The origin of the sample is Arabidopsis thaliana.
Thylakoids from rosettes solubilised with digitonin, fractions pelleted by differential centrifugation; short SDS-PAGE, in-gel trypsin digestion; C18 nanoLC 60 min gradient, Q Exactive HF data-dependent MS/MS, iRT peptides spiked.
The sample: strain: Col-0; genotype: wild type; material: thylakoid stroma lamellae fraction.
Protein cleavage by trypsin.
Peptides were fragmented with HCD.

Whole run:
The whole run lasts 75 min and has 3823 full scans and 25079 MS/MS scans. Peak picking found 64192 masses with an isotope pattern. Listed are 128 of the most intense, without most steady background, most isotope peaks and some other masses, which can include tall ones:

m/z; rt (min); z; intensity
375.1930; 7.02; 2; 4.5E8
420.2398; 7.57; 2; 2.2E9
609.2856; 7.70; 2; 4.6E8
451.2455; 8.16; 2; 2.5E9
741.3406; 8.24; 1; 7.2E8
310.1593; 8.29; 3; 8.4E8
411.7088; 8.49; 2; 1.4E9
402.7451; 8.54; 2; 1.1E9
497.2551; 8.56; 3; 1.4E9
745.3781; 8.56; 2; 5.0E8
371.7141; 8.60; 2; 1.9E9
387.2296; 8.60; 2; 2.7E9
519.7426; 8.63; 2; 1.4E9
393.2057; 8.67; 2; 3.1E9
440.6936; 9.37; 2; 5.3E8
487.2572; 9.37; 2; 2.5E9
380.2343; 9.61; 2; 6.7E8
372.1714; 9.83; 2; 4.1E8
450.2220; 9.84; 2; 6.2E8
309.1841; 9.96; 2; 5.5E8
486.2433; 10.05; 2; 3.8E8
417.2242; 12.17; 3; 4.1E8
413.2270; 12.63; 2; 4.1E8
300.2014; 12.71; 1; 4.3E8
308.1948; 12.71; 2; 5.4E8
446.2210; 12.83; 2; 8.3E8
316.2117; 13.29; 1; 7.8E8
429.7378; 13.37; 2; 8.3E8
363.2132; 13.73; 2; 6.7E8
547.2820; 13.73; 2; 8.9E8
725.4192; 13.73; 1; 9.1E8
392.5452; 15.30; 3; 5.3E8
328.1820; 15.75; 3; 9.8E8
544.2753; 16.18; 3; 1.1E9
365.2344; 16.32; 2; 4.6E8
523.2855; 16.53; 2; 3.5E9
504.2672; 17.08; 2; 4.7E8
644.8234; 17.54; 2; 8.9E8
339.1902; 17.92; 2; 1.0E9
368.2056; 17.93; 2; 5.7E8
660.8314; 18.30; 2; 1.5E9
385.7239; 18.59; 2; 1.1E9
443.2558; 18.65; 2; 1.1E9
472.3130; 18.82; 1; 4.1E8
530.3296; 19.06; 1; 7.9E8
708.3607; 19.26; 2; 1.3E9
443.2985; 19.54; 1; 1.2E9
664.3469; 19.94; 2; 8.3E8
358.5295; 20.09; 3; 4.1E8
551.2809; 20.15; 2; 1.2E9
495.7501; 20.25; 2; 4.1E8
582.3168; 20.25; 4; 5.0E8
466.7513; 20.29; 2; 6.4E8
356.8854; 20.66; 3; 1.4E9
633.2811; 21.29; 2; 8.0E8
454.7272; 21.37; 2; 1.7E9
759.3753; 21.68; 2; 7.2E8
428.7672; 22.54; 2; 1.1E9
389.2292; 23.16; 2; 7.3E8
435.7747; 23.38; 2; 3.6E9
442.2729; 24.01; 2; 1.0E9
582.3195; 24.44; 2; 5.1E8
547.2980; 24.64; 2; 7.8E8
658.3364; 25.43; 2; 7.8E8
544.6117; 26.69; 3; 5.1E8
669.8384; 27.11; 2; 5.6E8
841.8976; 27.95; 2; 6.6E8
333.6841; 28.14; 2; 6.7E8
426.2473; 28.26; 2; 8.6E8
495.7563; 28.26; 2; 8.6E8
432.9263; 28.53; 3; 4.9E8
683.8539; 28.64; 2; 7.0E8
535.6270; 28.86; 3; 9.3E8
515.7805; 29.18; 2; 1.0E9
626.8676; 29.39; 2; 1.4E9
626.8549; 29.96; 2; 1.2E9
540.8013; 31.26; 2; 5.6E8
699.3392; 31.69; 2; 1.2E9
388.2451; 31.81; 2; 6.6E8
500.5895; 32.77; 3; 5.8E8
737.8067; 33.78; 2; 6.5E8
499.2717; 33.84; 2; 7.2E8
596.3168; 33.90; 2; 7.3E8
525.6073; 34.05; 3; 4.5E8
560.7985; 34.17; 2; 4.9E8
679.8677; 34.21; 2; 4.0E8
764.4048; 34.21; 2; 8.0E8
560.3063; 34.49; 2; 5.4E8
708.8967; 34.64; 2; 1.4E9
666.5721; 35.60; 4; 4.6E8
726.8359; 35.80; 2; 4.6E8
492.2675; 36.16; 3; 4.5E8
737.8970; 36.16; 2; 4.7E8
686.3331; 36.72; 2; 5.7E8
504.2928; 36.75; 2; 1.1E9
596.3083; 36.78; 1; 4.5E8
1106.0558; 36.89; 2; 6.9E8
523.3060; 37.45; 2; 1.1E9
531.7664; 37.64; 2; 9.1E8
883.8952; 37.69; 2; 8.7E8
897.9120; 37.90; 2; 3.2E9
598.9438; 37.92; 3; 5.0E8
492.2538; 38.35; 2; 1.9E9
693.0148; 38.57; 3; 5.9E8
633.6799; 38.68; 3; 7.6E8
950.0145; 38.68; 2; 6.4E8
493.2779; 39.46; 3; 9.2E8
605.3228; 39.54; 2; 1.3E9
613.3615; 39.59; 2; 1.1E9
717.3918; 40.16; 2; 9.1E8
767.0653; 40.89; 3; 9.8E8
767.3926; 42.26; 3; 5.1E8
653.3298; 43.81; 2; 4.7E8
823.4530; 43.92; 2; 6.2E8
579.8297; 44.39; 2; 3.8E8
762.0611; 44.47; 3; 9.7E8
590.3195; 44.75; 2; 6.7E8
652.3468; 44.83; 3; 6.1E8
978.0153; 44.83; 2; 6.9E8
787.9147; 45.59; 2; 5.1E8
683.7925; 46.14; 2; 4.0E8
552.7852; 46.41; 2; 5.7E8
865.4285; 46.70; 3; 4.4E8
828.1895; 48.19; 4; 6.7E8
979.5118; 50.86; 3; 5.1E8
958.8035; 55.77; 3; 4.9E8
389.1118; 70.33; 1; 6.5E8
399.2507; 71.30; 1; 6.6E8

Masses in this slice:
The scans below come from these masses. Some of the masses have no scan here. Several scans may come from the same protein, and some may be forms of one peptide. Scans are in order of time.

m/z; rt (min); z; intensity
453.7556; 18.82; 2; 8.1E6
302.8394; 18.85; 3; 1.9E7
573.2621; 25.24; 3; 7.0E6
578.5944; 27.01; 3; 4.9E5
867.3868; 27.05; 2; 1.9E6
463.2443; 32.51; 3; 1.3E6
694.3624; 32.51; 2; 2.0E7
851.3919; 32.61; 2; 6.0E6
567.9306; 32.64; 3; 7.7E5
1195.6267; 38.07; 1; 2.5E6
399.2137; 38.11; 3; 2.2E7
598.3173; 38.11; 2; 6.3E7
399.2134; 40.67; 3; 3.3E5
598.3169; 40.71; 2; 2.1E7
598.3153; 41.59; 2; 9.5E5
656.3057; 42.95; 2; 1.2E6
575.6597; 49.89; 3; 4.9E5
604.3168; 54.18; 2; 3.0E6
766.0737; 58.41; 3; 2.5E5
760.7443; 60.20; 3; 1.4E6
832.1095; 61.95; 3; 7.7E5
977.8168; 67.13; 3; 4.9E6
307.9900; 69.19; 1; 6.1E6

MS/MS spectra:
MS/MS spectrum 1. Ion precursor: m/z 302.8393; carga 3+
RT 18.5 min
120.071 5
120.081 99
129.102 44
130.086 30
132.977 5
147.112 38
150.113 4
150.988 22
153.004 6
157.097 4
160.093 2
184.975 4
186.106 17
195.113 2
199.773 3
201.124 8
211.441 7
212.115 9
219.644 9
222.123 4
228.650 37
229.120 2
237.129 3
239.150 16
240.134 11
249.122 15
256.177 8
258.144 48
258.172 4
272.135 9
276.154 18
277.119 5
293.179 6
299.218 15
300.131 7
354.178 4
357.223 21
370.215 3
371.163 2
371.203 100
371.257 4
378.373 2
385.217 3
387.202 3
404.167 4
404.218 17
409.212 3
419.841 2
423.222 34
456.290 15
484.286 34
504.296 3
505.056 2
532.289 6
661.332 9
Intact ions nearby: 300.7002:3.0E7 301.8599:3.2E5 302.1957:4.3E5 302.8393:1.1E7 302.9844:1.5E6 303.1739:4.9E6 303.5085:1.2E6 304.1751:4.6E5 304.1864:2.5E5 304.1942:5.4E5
Peak annotations: 120.08 (b2-NH3(2+)), 129.10 (y1-H2O), 130.09 (y1-NH3), 147.11 (y1), 186.11 (b3(2+)), 212.12 (y3(2+)), 239.15 (b2-NH3), 249.12 (internal FE-CO), 256.18 (b2), 258.14 (y2-H2O), 272.14 (internal RD), 276.15 (y2), 277.12 (internal FE), 354.18 (b3-NH3), 371.20 (b3), 385.22 (internal RDL), 404.22 (y6(2+)), 423.22 (y3), 456.29 (a4), 484.29 (b4), 532.29 (internal RDLF)
Shortlist:
1) VRDLFEK | 0.99
From: ATP-dependent zinc metalloprotease FTSH 5, chloroplastic (FTSH5, Q9FH02) (or a close relative)

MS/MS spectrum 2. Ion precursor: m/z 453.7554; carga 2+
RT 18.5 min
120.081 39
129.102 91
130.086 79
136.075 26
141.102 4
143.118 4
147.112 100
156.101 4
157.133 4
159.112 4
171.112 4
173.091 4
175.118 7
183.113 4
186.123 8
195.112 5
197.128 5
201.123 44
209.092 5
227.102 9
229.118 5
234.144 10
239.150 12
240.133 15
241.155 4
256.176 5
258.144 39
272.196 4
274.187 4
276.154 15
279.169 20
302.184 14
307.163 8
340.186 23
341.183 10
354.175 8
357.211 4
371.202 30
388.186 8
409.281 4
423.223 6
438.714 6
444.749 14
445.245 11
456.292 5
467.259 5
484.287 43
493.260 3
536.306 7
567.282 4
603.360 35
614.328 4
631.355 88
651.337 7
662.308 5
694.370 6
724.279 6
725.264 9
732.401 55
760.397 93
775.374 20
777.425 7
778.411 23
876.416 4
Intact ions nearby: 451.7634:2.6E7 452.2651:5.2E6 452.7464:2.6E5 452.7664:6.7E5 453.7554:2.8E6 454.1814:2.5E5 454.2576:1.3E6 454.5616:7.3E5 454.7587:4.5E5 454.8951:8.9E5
Same neutral mass as scan 1, at another charge and at about the same time. Shared peaks include scan 1's b2, b3, b4, y1, y2 and y3.
Peak annotations: 120.08 (immonium F), 129.10 (y1-H2O), 130.09 (y1-NH3), 147.11 (y1), 201.12 (internal DL-CO), 229.12 (internal DL), 239.15 (b2-NH3), 256.18 (b2), 258.14 (y2-H2O), 276.15 (y2), 354.18 (b3-NH3), 371.20 (b3), 423.22 (y3), 444.75 (parent-H2O(2+)), 445.25 (parent-NH3(2+)), 456.29 (a4), 467.26 (b4-NH3), 484.29 (b4), 536.31 (y4), 603.36 (a5), 614.33 (b5-NH3), 631.36 (b5), 651.34 (y5), 732.40 (a6), 760.40 (b6)
Shortlist:
1) VRDLFEK | 0.99
From: ATP-dependent zinc metalloprotease FTSH 5, chloroplastic (FTSH5, Q9FH02) (or a close relative)

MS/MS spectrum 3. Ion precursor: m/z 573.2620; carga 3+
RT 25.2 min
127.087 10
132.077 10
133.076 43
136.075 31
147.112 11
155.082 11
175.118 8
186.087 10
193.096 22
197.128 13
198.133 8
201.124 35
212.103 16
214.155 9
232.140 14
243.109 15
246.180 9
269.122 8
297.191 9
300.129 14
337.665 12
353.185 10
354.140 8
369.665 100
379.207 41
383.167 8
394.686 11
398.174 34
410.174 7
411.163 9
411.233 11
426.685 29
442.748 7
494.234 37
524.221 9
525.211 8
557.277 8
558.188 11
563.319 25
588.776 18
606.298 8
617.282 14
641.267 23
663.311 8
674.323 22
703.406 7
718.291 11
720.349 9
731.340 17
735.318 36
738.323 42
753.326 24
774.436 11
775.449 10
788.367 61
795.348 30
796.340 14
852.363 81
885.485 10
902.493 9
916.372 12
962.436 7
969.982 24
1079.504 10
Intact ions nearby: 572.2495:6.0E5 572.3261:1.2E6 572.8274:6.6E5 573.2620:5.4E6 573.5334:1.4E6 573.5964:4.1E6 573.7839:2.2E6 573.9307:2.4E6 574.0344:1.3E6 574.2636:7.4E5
Peak annotations: 127.09 (internal GP-CO), 155.08 (internal GP), 175.12 (y1), 186.09 (internal GQ), 212.10 (internal GGP), 232.14 (y2), 243.11 (b3), 269.12 (internal GGPG), 300.13 (b4), 337.67 (y6-CH4SO(2+)), 369.67 (y6(2+)), 379.21 (y3), 394.69 (y8-CH4SO(2+)), 398.17 (y7(2+)), 410.17 (b6-H2O), 411.16 (b6-NH3), 426.69 (y8(2+)), 494.23 (y4), 524.22 (b8-H2O), 588.78 (y12(2+)), 617.28 (y13(2+)), 641.27 (y5), 674.32 (y6-CH4SO), 731.34 (y7-CH4SO), 735.32 (b11-H2O), 738.32 (y6), 753.33 (b11), 788.37 (y8-CH4SO), 795.35 (y7), 852.36 (y8), 962.44 (b14-H2O)
Shortlist:
1) GGQGGAGGPGGLGGPM[Oxidation]DFGR | 0.99
From: ATP-dependent zinc metalloprotease FTSH 5, chloroplastic (FTSH5, Q9FH02)

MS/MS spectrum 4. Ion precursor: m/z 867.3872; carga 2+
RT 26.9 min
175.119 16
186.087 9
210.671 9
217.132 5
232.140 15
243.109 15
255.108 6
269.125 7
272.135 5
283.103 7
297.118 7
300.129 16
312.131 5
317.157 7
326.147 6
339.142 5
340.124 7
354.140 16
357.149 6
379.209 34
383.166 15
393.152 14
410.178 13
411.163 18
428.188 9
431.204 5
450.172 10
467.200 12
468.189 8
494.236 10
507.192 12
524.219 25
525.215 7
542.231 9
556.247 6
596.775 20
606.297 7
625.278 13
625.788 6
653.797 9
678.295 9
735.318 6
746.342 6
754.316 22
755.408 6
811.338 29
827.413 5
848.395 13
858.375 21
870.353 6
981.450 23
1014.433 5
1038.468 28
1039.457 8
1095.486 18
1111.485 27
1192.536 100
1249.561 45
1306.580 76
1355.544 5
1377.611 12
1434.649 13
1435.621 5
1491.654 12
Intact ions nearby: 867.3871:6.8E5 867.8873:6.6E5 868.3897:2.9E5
Compared with scan 3, this peptide measures about 16.00 Da heavier. Recurring here: that scan's b3, b4, y1, y2, y3 and y4. Moved by the same mass, divided by the ion's charge: scan 3's y6 to 754.32, y7 to 811.34, y12(2+) to 596.78, y13(2+) to 625.28.
Peak annotations: 175.12 (y1), 186.09 (internal GQ), 232.14 (y2), 243.11 (b3), 269.13 (internal GGPG), 272.14 (a4), 283.10 (b4-NH3), 300.13 (b4), 339.14 (b5-H2O), 340.12 (b5-NH3), 357.15 (b5), 379.21 (y3), 410.18 (b6-H2O), 411.16 (b6-NH3), 428.19 (b6), 467.20 (b7-H2O), 468.19 (b7-NH3), 494.24 (y4), 524.22 (b8-H2O), 542.23 (b8), 596.78 (y12(2+)), 625.28 (y13(2+)), 653.80 (y14(2+)), 678.30 (b10-H2O), 735.32 (b11-H2O), 746.34 (y17(2+)), 754.32 (y6), 811.34 (y7), 848.40 (b12-H2O), 858.38 (parent-H2O(2+)), 981.45 (y9), 1038.47 (y10), 1095.49 (y11), 1192.54 (y12), 1249.56 (y13), 1306.58 (y14), 1355.54 (b17), 1377.61 (y15), 1434.65 (y16), 1491.65 (y17)
Shortlist:
1) GGQGGAGGPGGLGGP[Oxidation]M[Oxidation]DFGR | 0.90
From: ATP-dependent zinc metalloprotease FTSH 5, chloroplastic (FTSH5, Q9FH02)

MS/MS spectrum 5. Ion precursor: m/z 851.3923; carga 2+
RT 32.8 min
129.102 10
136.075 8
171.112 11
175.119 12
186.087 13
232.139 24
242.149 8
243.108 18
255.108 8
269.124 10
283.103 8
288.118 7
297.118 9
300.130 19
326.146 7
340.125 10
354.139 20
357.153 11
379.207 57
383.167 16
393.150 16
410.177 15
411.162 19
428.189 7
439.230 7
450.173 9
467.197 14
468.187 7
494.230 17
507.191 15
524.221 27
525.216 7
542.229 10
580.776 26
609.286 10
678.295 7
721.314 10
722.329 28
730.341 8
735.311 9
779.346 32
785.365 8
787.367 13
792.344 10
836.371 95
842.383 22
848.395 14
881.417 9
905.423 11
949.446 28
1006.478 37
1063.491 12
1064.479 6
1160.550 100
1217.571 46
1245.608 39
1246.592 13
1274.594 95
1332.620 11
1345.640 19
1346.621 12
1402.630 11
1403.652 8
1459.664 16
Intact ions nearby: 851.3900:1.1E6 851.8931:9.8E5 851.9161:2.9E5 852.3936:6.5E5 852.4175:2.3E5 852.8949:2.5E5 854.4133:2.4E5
Against scan 3, this peptide measures about 15.99 Da lighter. Recurring here: scan 3's b3, b4, y1, y2, y3 and y4. Shifted by that mass, divided by the ion's charge: scan 3's y6 to 722.33, y7 to 779.35, y8 to 836.37, y12(2+) to 580.78, y13(2+) to 609.29.
Peak annotations: 171.11 (internal GL), 175.12 (y1), 186.09 (internal GQ), 232.14 (y2), 243.11 (b3), 269.12 (internal GGPG), 283.10 (b4-NH3), 300.13 (b4), 340.13 (b5-NH3), 357.15 (b5), 379.21 (y3), 410.18 (b6-H2O), 411.16 (b6-NH3), 428.19 (b6), 439.23 (internal PGGLGG), 467.20 (b7-H2O), 468.19 (b7-NH3), 494.23 (y4), 524.22 (b8-H2O), 542.23 (b8), 580.78 (y12(2+)), 609.29 (y13(2+)), 678.30 (b10-H2O), 722.33 (y6), 730.34 (y17(2+)), 735.31 (b11-H2O), 779.35 (y7), 785.37 (y18-H2O(2+)), 836.37 (y8), 842.38 (parent-H2O(2+)), 848.40 (b12-H2O), 905.42 (b13-H2O), 949.45 (y9), 1006.48 (y10), 1063.49 (y11), 1160.55 (y12), 1217.57 (y13), 1274.59 (y14), 1345.64 (y15), 1402.63 (y16), 1459.66 (y17)
Shortlist:
1) GGQGGAGGPGGLGGPMDFGR | 0.99
From: ATP-dependent zinc metalloprotease FTSH 5, chloroplastic (FTSH5, Q9FH02)

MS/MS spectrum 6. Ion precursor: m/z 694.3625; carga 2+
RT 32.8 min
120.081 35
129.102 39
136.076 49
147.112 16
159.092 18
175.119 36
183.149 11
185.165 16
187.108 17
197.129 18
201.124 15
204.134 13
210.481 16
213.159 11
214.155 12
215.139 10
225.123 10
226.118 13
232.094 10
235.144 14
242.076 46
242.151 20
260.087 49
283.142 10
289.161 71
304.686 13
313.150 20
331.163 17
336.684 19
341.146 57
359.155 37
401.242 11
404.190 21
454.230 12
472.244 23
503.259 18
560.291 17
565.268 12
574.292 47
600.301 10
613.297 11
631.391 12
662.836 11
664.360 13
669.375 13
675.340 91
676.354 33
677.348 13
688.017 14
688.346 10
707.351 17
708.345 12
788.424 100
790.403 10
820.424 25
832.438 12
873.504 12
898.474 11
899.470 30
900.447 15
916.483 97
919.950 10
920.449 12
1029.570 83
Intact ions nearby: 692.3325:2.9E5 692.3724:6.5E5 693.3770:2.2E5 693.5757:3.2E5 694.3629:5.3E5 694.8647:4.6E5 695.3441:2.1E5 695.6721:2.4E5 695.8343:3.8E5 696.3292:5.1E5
Peak annotations: 175.12 (y1), 185.17 (internal VL-CO), 187.11 (internal SV), 197.13 (internal LT-H2O), 213.16 (internal VL), 214.16 (internal LQ-CO), 215.14 (internal LT), 232.09 (a3), 242.08 (b3-H2O), 242.15 (internal LQ), 260.09 (b3), 289.16 (y2), 331.16 (a4), 341.15 (b4-H2O), 359.16 (b4), 404.19 (y3), 454.23 (b5-H2O), 472.24 (b5), 503.26 (y4), 574.29 (y5), 600.30 (b6), 675.34 (y6), 788.42 (y7), 898.47 (y8-H2O), 899.47 (y8-NH3), 916.48 (y8), 1029.57 (y9)
Shortlist:
1) DGSVLQLTAVDNR | 0.99
From: ATP-dependent zinc metalloprotease FTSH 5, chloroplastic (FTSH5, Q9FH02)

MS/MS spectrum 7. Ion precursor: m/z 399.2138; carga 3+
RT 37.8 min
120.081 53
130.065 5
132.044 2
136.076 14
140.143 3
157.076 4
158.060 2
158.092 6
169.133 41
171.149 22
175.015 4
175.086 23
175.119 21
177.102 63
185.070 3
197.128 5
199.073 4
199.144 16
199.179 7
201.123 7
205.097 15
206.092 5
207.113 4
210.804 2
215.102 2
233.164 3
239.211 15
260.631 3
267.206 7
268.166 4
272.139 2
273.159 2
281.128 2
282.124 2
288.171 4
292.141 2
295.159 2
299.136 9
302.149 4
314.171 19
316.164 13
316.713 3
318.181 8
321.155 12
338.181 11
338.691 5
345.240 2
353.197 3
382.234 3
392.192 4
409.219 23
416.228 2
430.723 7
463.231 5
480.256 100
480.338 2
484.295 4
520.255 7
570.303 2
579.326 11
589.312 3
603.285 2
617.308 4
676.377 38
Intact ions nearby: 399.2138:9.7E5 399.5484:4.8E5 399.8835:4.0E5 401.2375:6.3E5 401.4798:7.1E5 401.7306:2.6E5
Peak annotations: 120.08 (immonium F), 136.08 (immonium Y), 158.09 (y1-NH3), 169.13 (internal PV-CO), 175.12 (y1), 177.10 (a2), 197.13 (internal PV), 205.10 (b2), 268.17 (internal PVA), 288.17 (internal IW[Oxidation]-CO), 316.16 (internal IW[Oxidation]), 318.18 (b3), 321.16 (y2-NH3), 338.18 (y2), 338.69 (y6(2+)), 392.19 (y3-NH3), 409.22 (y3), 463.23 (y4-NH3), 480.26 (y4), 520.26 (b4), 579.33 (y5), 589.31 (a5), 617.31 (b5), 676.38 (y6)
Shortlist:
1) GFIW[Oxidation]PVAAYR | 0.90
From: Photosystem I reaction center subunit III, chloroplastic (PSAF, Q9SHE8)

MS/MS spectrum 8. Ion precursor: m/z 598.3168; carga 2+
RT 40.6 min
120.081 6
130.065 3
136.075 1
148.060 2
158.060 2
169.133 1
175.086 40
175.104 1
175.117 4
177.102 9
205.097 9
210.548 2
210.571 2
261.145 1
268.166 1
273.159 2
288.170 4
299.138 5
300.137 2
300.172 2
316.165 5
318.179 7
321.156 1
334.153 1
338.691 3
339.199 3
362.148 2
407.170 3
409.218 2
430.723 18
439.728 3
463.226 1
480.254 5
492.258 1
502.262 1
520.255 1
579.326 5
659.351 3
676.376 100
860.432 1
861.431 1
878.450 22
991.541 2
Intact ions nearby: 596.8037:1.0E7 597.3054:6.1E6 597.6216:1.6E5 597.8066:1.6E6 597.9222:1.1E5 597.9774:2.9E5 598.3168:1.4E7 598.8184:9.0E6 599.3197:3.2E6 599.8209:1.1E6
The same neutral mass as scan 7, in a different charge state, but 3 min later. The peaks in common include that scan's b3, b4, y1, y3, y4, y5, y6 and y6(2+).
Peak annotations: 120.08 (immonium F), 136.08 (immonium Y), 175.12 (y1), 177.10 (a2), 205.10 (b2), 268.17 (internal PVA), 288.17 (internal IW[Oxidation]-CO), 300.17 (b3-H2O), 316.17 (internal IW[Oxidation]), 318.18 (b3), 321.16 (y2-NH3), 338.69 (y6(2+)), 339.20 (internal PVAA), 409.22 (y3), 439.73 (y7(2+)), 463.23 (y4-NH3), 480.25 (y4), 492.26 (a4), 502.26 (internal PVAAY), 520.26 (b4), 579.33 (y5), 659.35 (y6-NH3), 676.38 (y6), 861.43 (y7-NH3), 878.45 (y7), 991.54 (y8)
Shortlist:
1) GFIW[Oxidation]PVAAYR | 0.90
From: Photosystem I reaction center subunit III, chloroplastic (PSAF, Q9SHE8)

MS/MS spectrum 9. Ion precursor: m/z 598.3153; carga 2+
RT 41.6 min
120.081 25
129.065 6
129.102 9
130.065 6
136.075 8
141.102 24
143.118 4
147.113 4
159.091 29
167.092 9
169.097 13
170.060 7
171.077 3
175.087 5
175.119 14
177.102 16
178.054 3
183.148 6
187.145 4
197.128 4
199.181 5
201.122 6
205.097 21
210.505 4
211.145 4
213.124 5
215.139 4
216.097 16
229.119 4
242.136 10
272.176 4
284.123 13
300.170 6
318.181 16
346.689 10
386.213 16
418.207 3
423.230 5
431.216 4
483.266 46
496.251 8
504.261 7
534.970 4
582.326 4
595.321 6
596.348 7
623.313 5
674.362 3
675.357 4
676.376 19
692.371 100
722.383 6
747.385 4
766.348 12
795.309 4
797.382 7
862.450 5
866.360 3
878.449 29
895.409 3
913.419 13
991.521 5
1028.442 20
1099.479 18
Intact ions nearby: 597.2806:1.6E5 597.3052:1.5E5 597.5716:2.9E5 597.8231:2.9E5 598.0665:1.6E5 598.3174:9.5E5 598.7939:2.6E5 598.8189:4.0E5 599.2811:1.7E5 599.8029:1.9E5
Peak annotations: -
Shortlist: unassigned

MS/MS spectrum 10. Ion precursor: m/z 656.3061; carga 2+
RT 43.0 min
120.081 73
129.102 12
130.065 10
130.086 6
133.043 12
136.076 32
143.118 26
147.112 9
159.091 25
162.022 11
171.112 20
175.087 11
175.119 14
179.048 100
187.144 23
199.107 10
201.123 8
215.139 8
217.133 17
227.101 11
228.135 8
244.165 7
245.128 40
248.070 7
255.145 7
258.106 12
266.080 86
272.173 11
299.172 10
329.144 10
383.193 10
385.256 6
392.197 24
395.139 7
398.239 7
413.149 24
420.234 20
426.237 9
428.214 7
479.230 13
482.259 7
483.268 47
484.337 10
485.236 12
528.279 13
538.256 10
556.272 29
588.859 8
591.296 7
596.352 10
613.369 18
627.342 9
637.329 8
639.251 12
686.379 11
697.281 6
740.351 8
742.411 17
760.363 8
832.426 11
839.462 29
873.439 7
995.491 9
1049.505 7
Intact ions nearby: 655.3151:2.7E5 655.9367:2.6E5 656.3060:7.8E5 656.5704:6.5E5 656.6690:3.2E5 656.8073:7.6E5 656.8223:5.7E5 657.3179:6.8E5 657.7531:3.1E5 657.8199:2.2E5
Peak annotations: 120.08 (immonium F), 133.04 (immonium C(cam)), 143.12 (a2), 171.11 (b2), 179.05 (y1), 228.14 (internal VAG), 248.07 (y2-H2O), 258.11 (internal AGE), 266.08 (y2), 299.17 (b4), 329.14 (internal AGEA), 392.20 (internal PFF), 395.14 (y3-H2O), 413.15 (y3), 428.21 (b5), 479.23 (internal PFFS), 528.28 (a7), 538.26 (b7-H2O), 556.27 (b7), 637.33 (b8-H2O)
Shortlist:
1) AVAGEAGVPFFSC[Carbamidomethyl] | 0.98
From: ATP-dependent zinc metalloprotease FTSH 5, chloroplastic (FTSH5, Q9FH02) (or a close relative)

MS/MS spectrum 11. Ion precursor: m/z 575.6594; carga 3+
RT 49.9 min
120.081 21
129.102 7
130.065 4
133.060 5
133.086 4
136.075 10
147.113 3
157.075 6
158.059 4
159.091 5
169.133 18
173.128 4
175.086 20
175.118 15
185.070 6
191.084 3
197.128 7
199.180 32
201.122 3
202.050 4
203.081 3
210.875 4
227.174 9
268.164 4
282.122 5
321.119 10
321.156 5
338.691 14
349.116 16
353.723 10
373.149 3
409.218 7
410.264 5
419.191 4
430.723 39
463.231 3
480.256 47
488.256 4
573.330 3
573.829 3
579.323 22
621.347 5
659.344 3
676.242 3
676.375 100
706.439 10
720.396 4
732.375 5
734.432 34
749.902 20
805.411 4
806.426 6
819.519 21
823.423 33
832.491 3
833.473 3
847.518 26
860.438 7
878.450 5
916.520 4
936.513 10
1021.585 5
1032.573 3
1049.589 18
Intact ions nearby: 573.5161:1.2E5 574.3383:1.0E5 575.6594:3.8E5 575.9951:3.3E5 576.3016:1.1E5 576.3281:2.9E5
Relative to scan 7, this peptide measures about 529.34 Da heavier. The peaks in common include that scan's y1, y3, y4, y5, y6 and y6(2+). Moved by the same mass: scan 7's b2 to 734.43 (b6 here), b3 to 847.52 (b7 here), b4 to 1049.59 (b8 here).
Peak annotations: 120.08 (immonium F), 136.08 (immonium Y), 159.09 (immonium W), 169.13 (internal PV-CO), 175.12 (y1), 197.13 (internal PV), 199.18 (a2), 227.17 (b2), 268.16 (internal PVA), 321.16 (y2-NH3), 338.69 (y6(2+)), 409.22 (y3), 463.23 (y4-NH3), 480.26 (y4), 573.83 (b9(2+)), 579.32 (y5), 659.34 (y6-NH3), 676.38 (y6), 706.44 (a6), 734.43 (b6), 749.90 (y12(2+)), 819.52 (a7), 847.52 (b7), 878.45 (y7), 1032.57 (b8-NH3), 1049.59 (b8)
Shortlist:
1) IIFRGFIW[Oxidation]PVAAYR | 0.90
From: Photosystem I reaction center subunit III, chloroplastic (PSAF, Q9SHE8)

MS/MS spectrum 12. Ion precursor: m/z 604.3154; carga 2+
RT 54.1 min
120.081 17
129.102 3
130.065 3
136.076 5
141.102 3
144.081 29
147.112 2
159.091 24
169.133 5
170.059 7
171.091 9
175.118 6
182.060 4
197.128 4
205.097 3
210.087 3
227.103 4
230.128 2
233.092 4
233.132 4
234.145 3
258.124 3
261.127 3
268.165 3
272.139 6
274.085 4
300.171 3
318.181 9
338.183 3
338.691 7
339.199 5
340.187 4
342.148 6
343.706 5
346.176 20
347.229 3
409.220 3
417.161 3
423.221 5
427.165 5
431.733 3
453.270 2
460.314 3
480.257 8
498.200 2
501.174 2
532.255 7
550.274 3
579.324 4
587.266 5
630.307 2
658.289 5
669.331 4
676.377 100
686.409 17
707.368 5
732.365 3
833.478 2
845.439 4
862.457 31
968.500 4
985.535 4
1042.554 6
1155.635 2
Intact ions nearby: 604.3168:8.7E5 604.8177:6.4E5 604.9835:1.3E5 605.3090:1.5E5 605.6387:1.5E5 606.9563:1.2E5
Against scan 7, the neutral mass is about 12.00 Da heavier. Recurring here: scan 7's y1, y2, y3, y4, y5, y6 and y6(2+). Moved by the same mass: scan 7's b4 to 532.26.
Peak annotations: 120.08 (immonium F), 136.08 (immonium Y), 159.09 (immonium W), 169.13 (internal PV-CO), 175.12 (y1), 197.13 (internal PV), 205.10 (a2), 233.09 (b2), 268.17 (internal PVA), 300.17 (internal IW), 318.18 (a3), 338.18 (y2), 338.69 (y6(2+)), 339.20 (internal PVAA), 346.18 (b3), 409.22 (y3), 423.22 (y7-NH3(2+)), 431.73 (y7(2+)), 480.26 (y4), 532.26 (b4), 579.32 (y5), 676.38 (y6), 862.46 (y7)
Shortlist:
1) [Formyl]-GFIWPVAAYR | 0.85
From: Photosystem I reaction center subunit III, chloroplastic (PSAF, Q9SHE8)

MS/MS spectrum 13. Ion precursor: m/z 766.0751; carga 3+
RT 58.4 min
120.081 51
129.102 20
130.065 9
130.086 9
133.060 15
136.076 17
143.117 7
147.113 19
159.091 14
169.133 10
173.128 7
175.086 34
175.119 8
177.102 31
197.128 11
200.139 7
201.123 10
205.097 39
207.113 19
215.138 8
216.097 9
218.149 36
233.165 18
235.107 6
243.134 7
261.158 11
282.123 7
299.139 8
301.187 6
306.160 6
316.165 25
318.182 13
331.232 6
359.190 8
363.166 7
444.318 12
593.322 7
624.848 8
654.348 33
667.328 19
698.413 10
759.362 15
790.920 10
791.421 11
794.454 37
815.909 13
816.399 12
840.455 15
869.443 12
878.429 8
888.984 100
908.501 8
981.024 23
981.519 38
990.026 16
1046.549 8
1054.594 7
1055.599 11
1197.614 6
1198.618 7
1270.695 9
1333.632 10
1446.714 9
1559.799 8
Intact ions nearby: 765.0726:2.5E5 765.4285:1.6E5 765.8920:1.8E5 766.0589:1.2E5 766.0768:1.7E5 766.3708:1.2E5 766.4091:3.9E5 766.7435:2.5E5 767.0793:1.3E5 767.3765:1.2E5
Against scan 7, the neutral mass is about 1100.58 Da heavier. The peaks in common include that scan's b2 and b3. Moved by the same mass, divided by the ion's charge: scan 7's y6(2+) to 888.98 (y16(2+) here).
Peak annotations: 120.08 (immonium F), 129.10 (y1-H2O), 130.09 (y1-NH3), 136.08 (immonium Y), 147.11 (y1), 159.09 (immonium W), 169.13 (internal PV-CO), 177.10 (a2), 197.13 (internal PV), 200.14 (y2-H2O), 201.12 (y2-NH3), 205.10 (b2), 207.11 (internal AY-CO), 218.15 (y2), 233.17 (internal FI-CO), 235.11 (internal AY), 261.16 (internal FI), 316.17 (internal IW[Oxidation]), 318.18 (b3), 331.23 (y3), 444.32 (y4), 790.92 (y14(2+)), 791.42 (y14(2+) M+1), 840.46 (y15(2+)), 869.44 (b15(2+)), 888.98 (y16(2+)), 981.02 (y17-H2O(2+)), 981.52 (y17-NH3(2+)), 990.03 (y17(2+)), 1046.55 (y18(2+))
Shortlist:
1) GFIW[Oxidation]PVAAYREFLNGDLIAK | 0.90
From: Photosystem I reaction center subunit III, chloroplastic (PSAF, Q9SHE8)

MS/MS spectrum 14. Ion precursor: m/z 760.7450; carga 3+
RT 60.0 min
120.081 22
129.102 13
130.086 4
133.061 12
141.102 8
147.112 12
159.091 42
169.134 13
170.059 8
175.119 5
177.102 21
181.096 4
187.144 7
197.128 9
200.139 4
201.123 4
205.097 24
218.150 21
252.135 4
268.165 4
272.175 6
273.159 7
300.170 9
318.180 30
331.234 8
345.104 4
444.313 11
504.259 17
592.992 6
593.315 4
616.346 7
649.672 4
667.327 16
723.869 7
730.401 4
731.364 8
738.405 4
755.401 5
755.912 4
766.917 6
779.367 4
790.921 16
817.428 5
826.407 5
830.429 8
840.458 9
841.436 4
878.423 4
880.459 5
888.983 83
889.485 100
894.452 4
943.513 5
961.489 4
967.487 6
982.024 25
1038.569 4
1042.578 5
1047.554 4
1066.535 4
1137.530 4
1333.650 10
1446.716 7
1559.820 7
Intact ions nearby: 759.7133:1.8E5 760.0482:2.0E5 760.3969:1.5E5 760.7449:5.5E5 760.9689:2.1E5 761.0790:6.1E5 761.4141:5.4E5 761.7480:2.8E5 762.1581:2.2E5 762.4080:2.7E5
Relative to scan 13, this peptide measures about 15.99 Da lighter. The peaks in common include scan 13's b3, y1, y2, y3, y4, y14(2+), y15(2+) and y16(2+). Moved by the same mass, divided by the ion's charge: that scan's y17(2+) to 982.02, y18(2+) to 1038.57.
Peak annotations: 120.08 (immonium F), 129.10 (y1-H2O), 130.09 (y1-NH3), 147.11 (y1), 159.09 (immonium W), 169.13 (internal PV-CO), 177.10 (a2), 197.13 (internal PV), 200.14 (y2-H2O), 201.12 (y2-NH3), 205.10 (b2), 218.15 (y2), 268.17 (internal PVA), 300.17 (b3-H2O), 318.18 (b3), 331.23 (y3), 444.31 (y4), 504.26 (b4), 730.40 (y7), 755.40 (y13(2+)), 790.92 (y14(2+)), 840.46 (y15(2+)), 888.98 (y16(2+)), 889.49 (y16(2+) M+1), 982.02 (y17(2+)), 1038.57 (y18(2+))
Shortlist:
1) GFIWPVAAYREFLNGDLIAK | 0.99
From: Photosystem I reaction center subunit III, chloroplastic (PSAF, Q9SHE8)

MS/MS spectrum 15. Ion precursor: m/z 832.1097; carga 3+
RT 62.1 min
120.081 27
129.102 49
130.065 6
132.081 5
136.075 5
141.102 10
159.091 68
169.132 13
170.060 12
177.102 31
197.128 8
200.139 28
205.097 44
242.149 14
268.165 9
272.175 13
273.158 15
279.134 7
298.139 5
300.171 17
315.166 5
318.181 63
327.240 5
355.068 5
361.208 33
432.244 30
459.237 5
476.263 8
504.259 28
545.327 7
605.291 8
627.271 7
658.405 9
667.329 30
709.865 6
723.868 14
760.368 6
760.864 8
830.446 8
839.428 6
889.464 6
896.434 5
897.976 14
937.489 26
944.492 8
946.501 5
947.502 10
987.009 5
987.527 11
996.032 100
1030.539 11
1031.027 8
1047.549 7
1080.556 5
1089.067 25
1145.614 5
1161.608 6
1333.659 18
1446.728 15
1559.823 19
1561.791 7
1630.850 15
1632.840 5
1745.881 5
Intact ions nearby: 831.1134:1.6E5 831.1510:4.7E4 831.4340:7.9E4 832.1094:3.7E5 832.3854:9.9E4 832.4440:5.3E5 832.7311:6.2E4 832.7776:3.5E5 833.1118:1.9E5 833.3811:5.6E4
Relative to scan 14, the neutral mass is about 214.09 Da heavier. The peaks in common include scan 14's b2, b3 and b4. Shifted by that mass: that scan's y1 to 361.21 (y3 here), y2 to 432.24 (y4 here), y3 to 545.33 (y5 here), y4 to 658.41 (y6 here), y7 to 944.49 (y9 here).
Peak annotations: 120.08 (immonium F), 136.08 (immonium Y), 159.09 (immonium W), 169.13 (internal PV-CO), 177.10 (a2), 197.13 (internal PV), 200.14 (internal AK), 205.10 (b2), 242.15 (internal VAA), 268.17 (internal PVA), 300.17 (b3-H2O), 315.17 (internal AKD), 318.18 (b3), 361.21 (y3), 432.24 (y4), 476.26 (a4), 504.26 (b4), 545.33 (y5), 658.41 (y6), 889.46 (y16-NH3(2+)), 897.98 (y16(2+)), 944.49 (y9), 947.50 (y17(2+)), 996.03 (y18(2+)), 1080.56 (y19-NH3(2+)), 1089.07 (y19(2+)), 1145.61 (y20(2+)), 1161.61 (b10)
Shortlist:
1) GFIWPVAAYREFLNGDLIAKDV | 0.99
From: Photosystem I reaction center subunit III, chloroplastic (PSAF, Q9SHE8)

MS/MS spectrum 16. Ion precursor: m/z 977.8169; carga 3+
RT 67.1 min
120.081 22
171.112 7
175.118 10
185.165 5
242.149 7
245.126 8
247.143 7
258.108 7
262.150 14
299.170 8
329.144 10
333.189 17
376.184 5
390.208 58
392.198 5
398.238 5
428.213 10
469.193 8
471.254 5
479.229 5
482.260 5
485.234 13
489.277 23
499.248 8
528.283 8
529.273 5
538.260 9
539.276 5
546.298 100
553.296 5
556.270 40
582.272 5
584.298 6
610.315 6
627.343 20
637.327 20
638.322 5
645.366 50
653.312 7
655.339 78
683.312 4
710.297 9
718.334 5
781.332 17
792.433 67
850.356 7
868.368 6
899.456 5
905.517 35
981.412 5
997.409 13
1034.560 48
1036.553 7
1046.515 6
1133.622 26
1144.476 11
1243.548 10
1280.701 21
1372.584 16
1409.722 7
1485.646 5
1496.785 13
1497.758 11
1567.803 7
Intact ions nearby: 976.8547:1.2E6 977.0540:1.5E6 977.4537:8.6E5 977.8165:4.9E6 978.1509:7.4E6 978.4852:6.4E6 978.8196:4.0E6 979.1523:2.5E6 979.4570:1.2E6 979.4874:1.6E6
Relative to scan 10, this peptide measures about 1619.83 Da heavier. The peaks in common include that scan's b2, b4, b5 and b7.
Peak annotations: 120.08 (immonium F), 171.11 (b2), 175.12 (y1), 242.15 (b3), 245.13 (y2-NH3), 247.14 (internal FV), 258.11 (internal AGE), 262.15 (y2), 299.17 (b4), 329.14 (internal AGEA), 333.19 (y3), 376.18 (internal EFV), 390.21 (y4), 392.20 (internal PFF), 428.21 (b5), 471.25 (a6), 479.23 (internal PFFS), 489.28 (y5), 499.25 (b6), 528.28 (y6-H2O), 529.27 (y6-NH3), 538.26 (b7-H2O), 546.30 (y6), 556.27 (b7), 627.34 (a8), 637.33 (b8-H2O), 645.37 (y7), 655.34 (b8), 710.30 (internal PFFSC[Carbamidomethyl]A), 792.43 (y8), 899.46 (b10), 905.52 (y9), 1034.56 (y10), 1133.62 (y11), 1280.70 (y12), 1567.80 (y15)
Shortlist:
1) AVAGEAGVPFFSC[Carbamidomethyl]AASEFVELFVGVGASR | 0.99
From: ATP-dependent zinc metalloprotease FTSH 5, chloroplastic (FTSH5, Q9FH02) (or a close relative)

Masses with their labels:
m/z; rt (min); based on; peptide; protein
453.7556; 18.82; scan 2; VRDLFEK; FTSH5 (or a close relative)
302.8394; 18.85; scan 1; VRDLFEK; FTSH5 (or a close relative)
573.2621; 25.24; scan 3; GGQGGAGGPGGLGGPM[Oxidation]DFGR; FTSH5
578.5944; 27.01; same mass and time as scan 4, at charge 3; GGQGGAGGPGGLGGP[Oxidation]M[Oxidation]DFGR; FTSH5
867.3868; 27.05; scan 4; GGQGGAGGPGGLGGP[Oxidation]M[Oxidation]DFGR; FTSH5
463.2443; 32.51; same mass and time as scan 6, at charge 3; DGSVLQLTAVDNR; FTSH5
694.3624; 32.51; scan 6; DGSVLQLTAVDNR; FTSH5
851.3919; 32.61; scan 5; GGQGGAGGPGGLGGPMDFGR; FTSH5
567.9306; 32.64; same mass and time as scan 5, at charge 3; GGQGGAGGPGGLGGPMDFGR; FTSH5
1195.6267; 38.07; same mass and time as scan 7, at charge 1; GFIW[Oxidation]PVAAYR; PSAF
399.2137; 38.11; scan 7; GFIW[Oxidation]PVAAYR; PSAF
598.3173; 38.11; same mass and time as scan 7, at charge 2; GFIW[Oxidation]PVAAYR; PSAF
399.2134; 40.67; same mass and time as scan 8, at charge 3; GFIW[Oxidation]PVAAYR; PSAF
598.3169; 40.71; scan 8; GFIW[Oxidation]PVAAYR; PSAF
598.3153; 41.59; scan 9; unknown; -
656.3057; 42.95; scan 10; AVAGEAGVPFFSC[Carbamidomethyl]; FTSH5 (or a close relative)
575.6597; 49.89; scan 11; IIFRGFIW[Oxidation]PVAAYR; PSAF
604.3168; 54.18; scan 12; [Formyl]-GFIWPVAAYR; PSAF
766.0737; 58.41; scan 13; GFIW[Oxidation]PVAAYREFLNGDLIAK; PSAF
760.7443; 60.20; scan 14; GFIWPVAAYREFLNGDLIAK; PSAF
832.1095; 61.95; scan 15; GFIWPVAAYREFLNGDLIAKDV; PSAF
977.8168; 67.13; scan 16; AVAGEAGVPFFSC[Carbamidomethyl]AASEFVELFVGVGASR; FTSH5 (or a close relative)
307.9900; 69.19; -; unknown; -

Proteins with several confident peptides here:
- Scans 1, 2, 3, 4, 5, 6, 10 and 16: 5 peptides of ATP-dependent zinc metalloprotease FTSH 5, chloroplastic (FTSH5, Q9FH02). These scans cover residues 146-158, 215-234 and 302-337 of its 704 residues. 3 of the peptides could also come from a close relative.
- Scans 7, 8, 11, 12, 13, 14 and 15: 4 peptides of Photosystem I reaction center subunit III, chloroplastic (PSAF, Q9SHE8). These scans cover residues 196-221 of its 221 residues.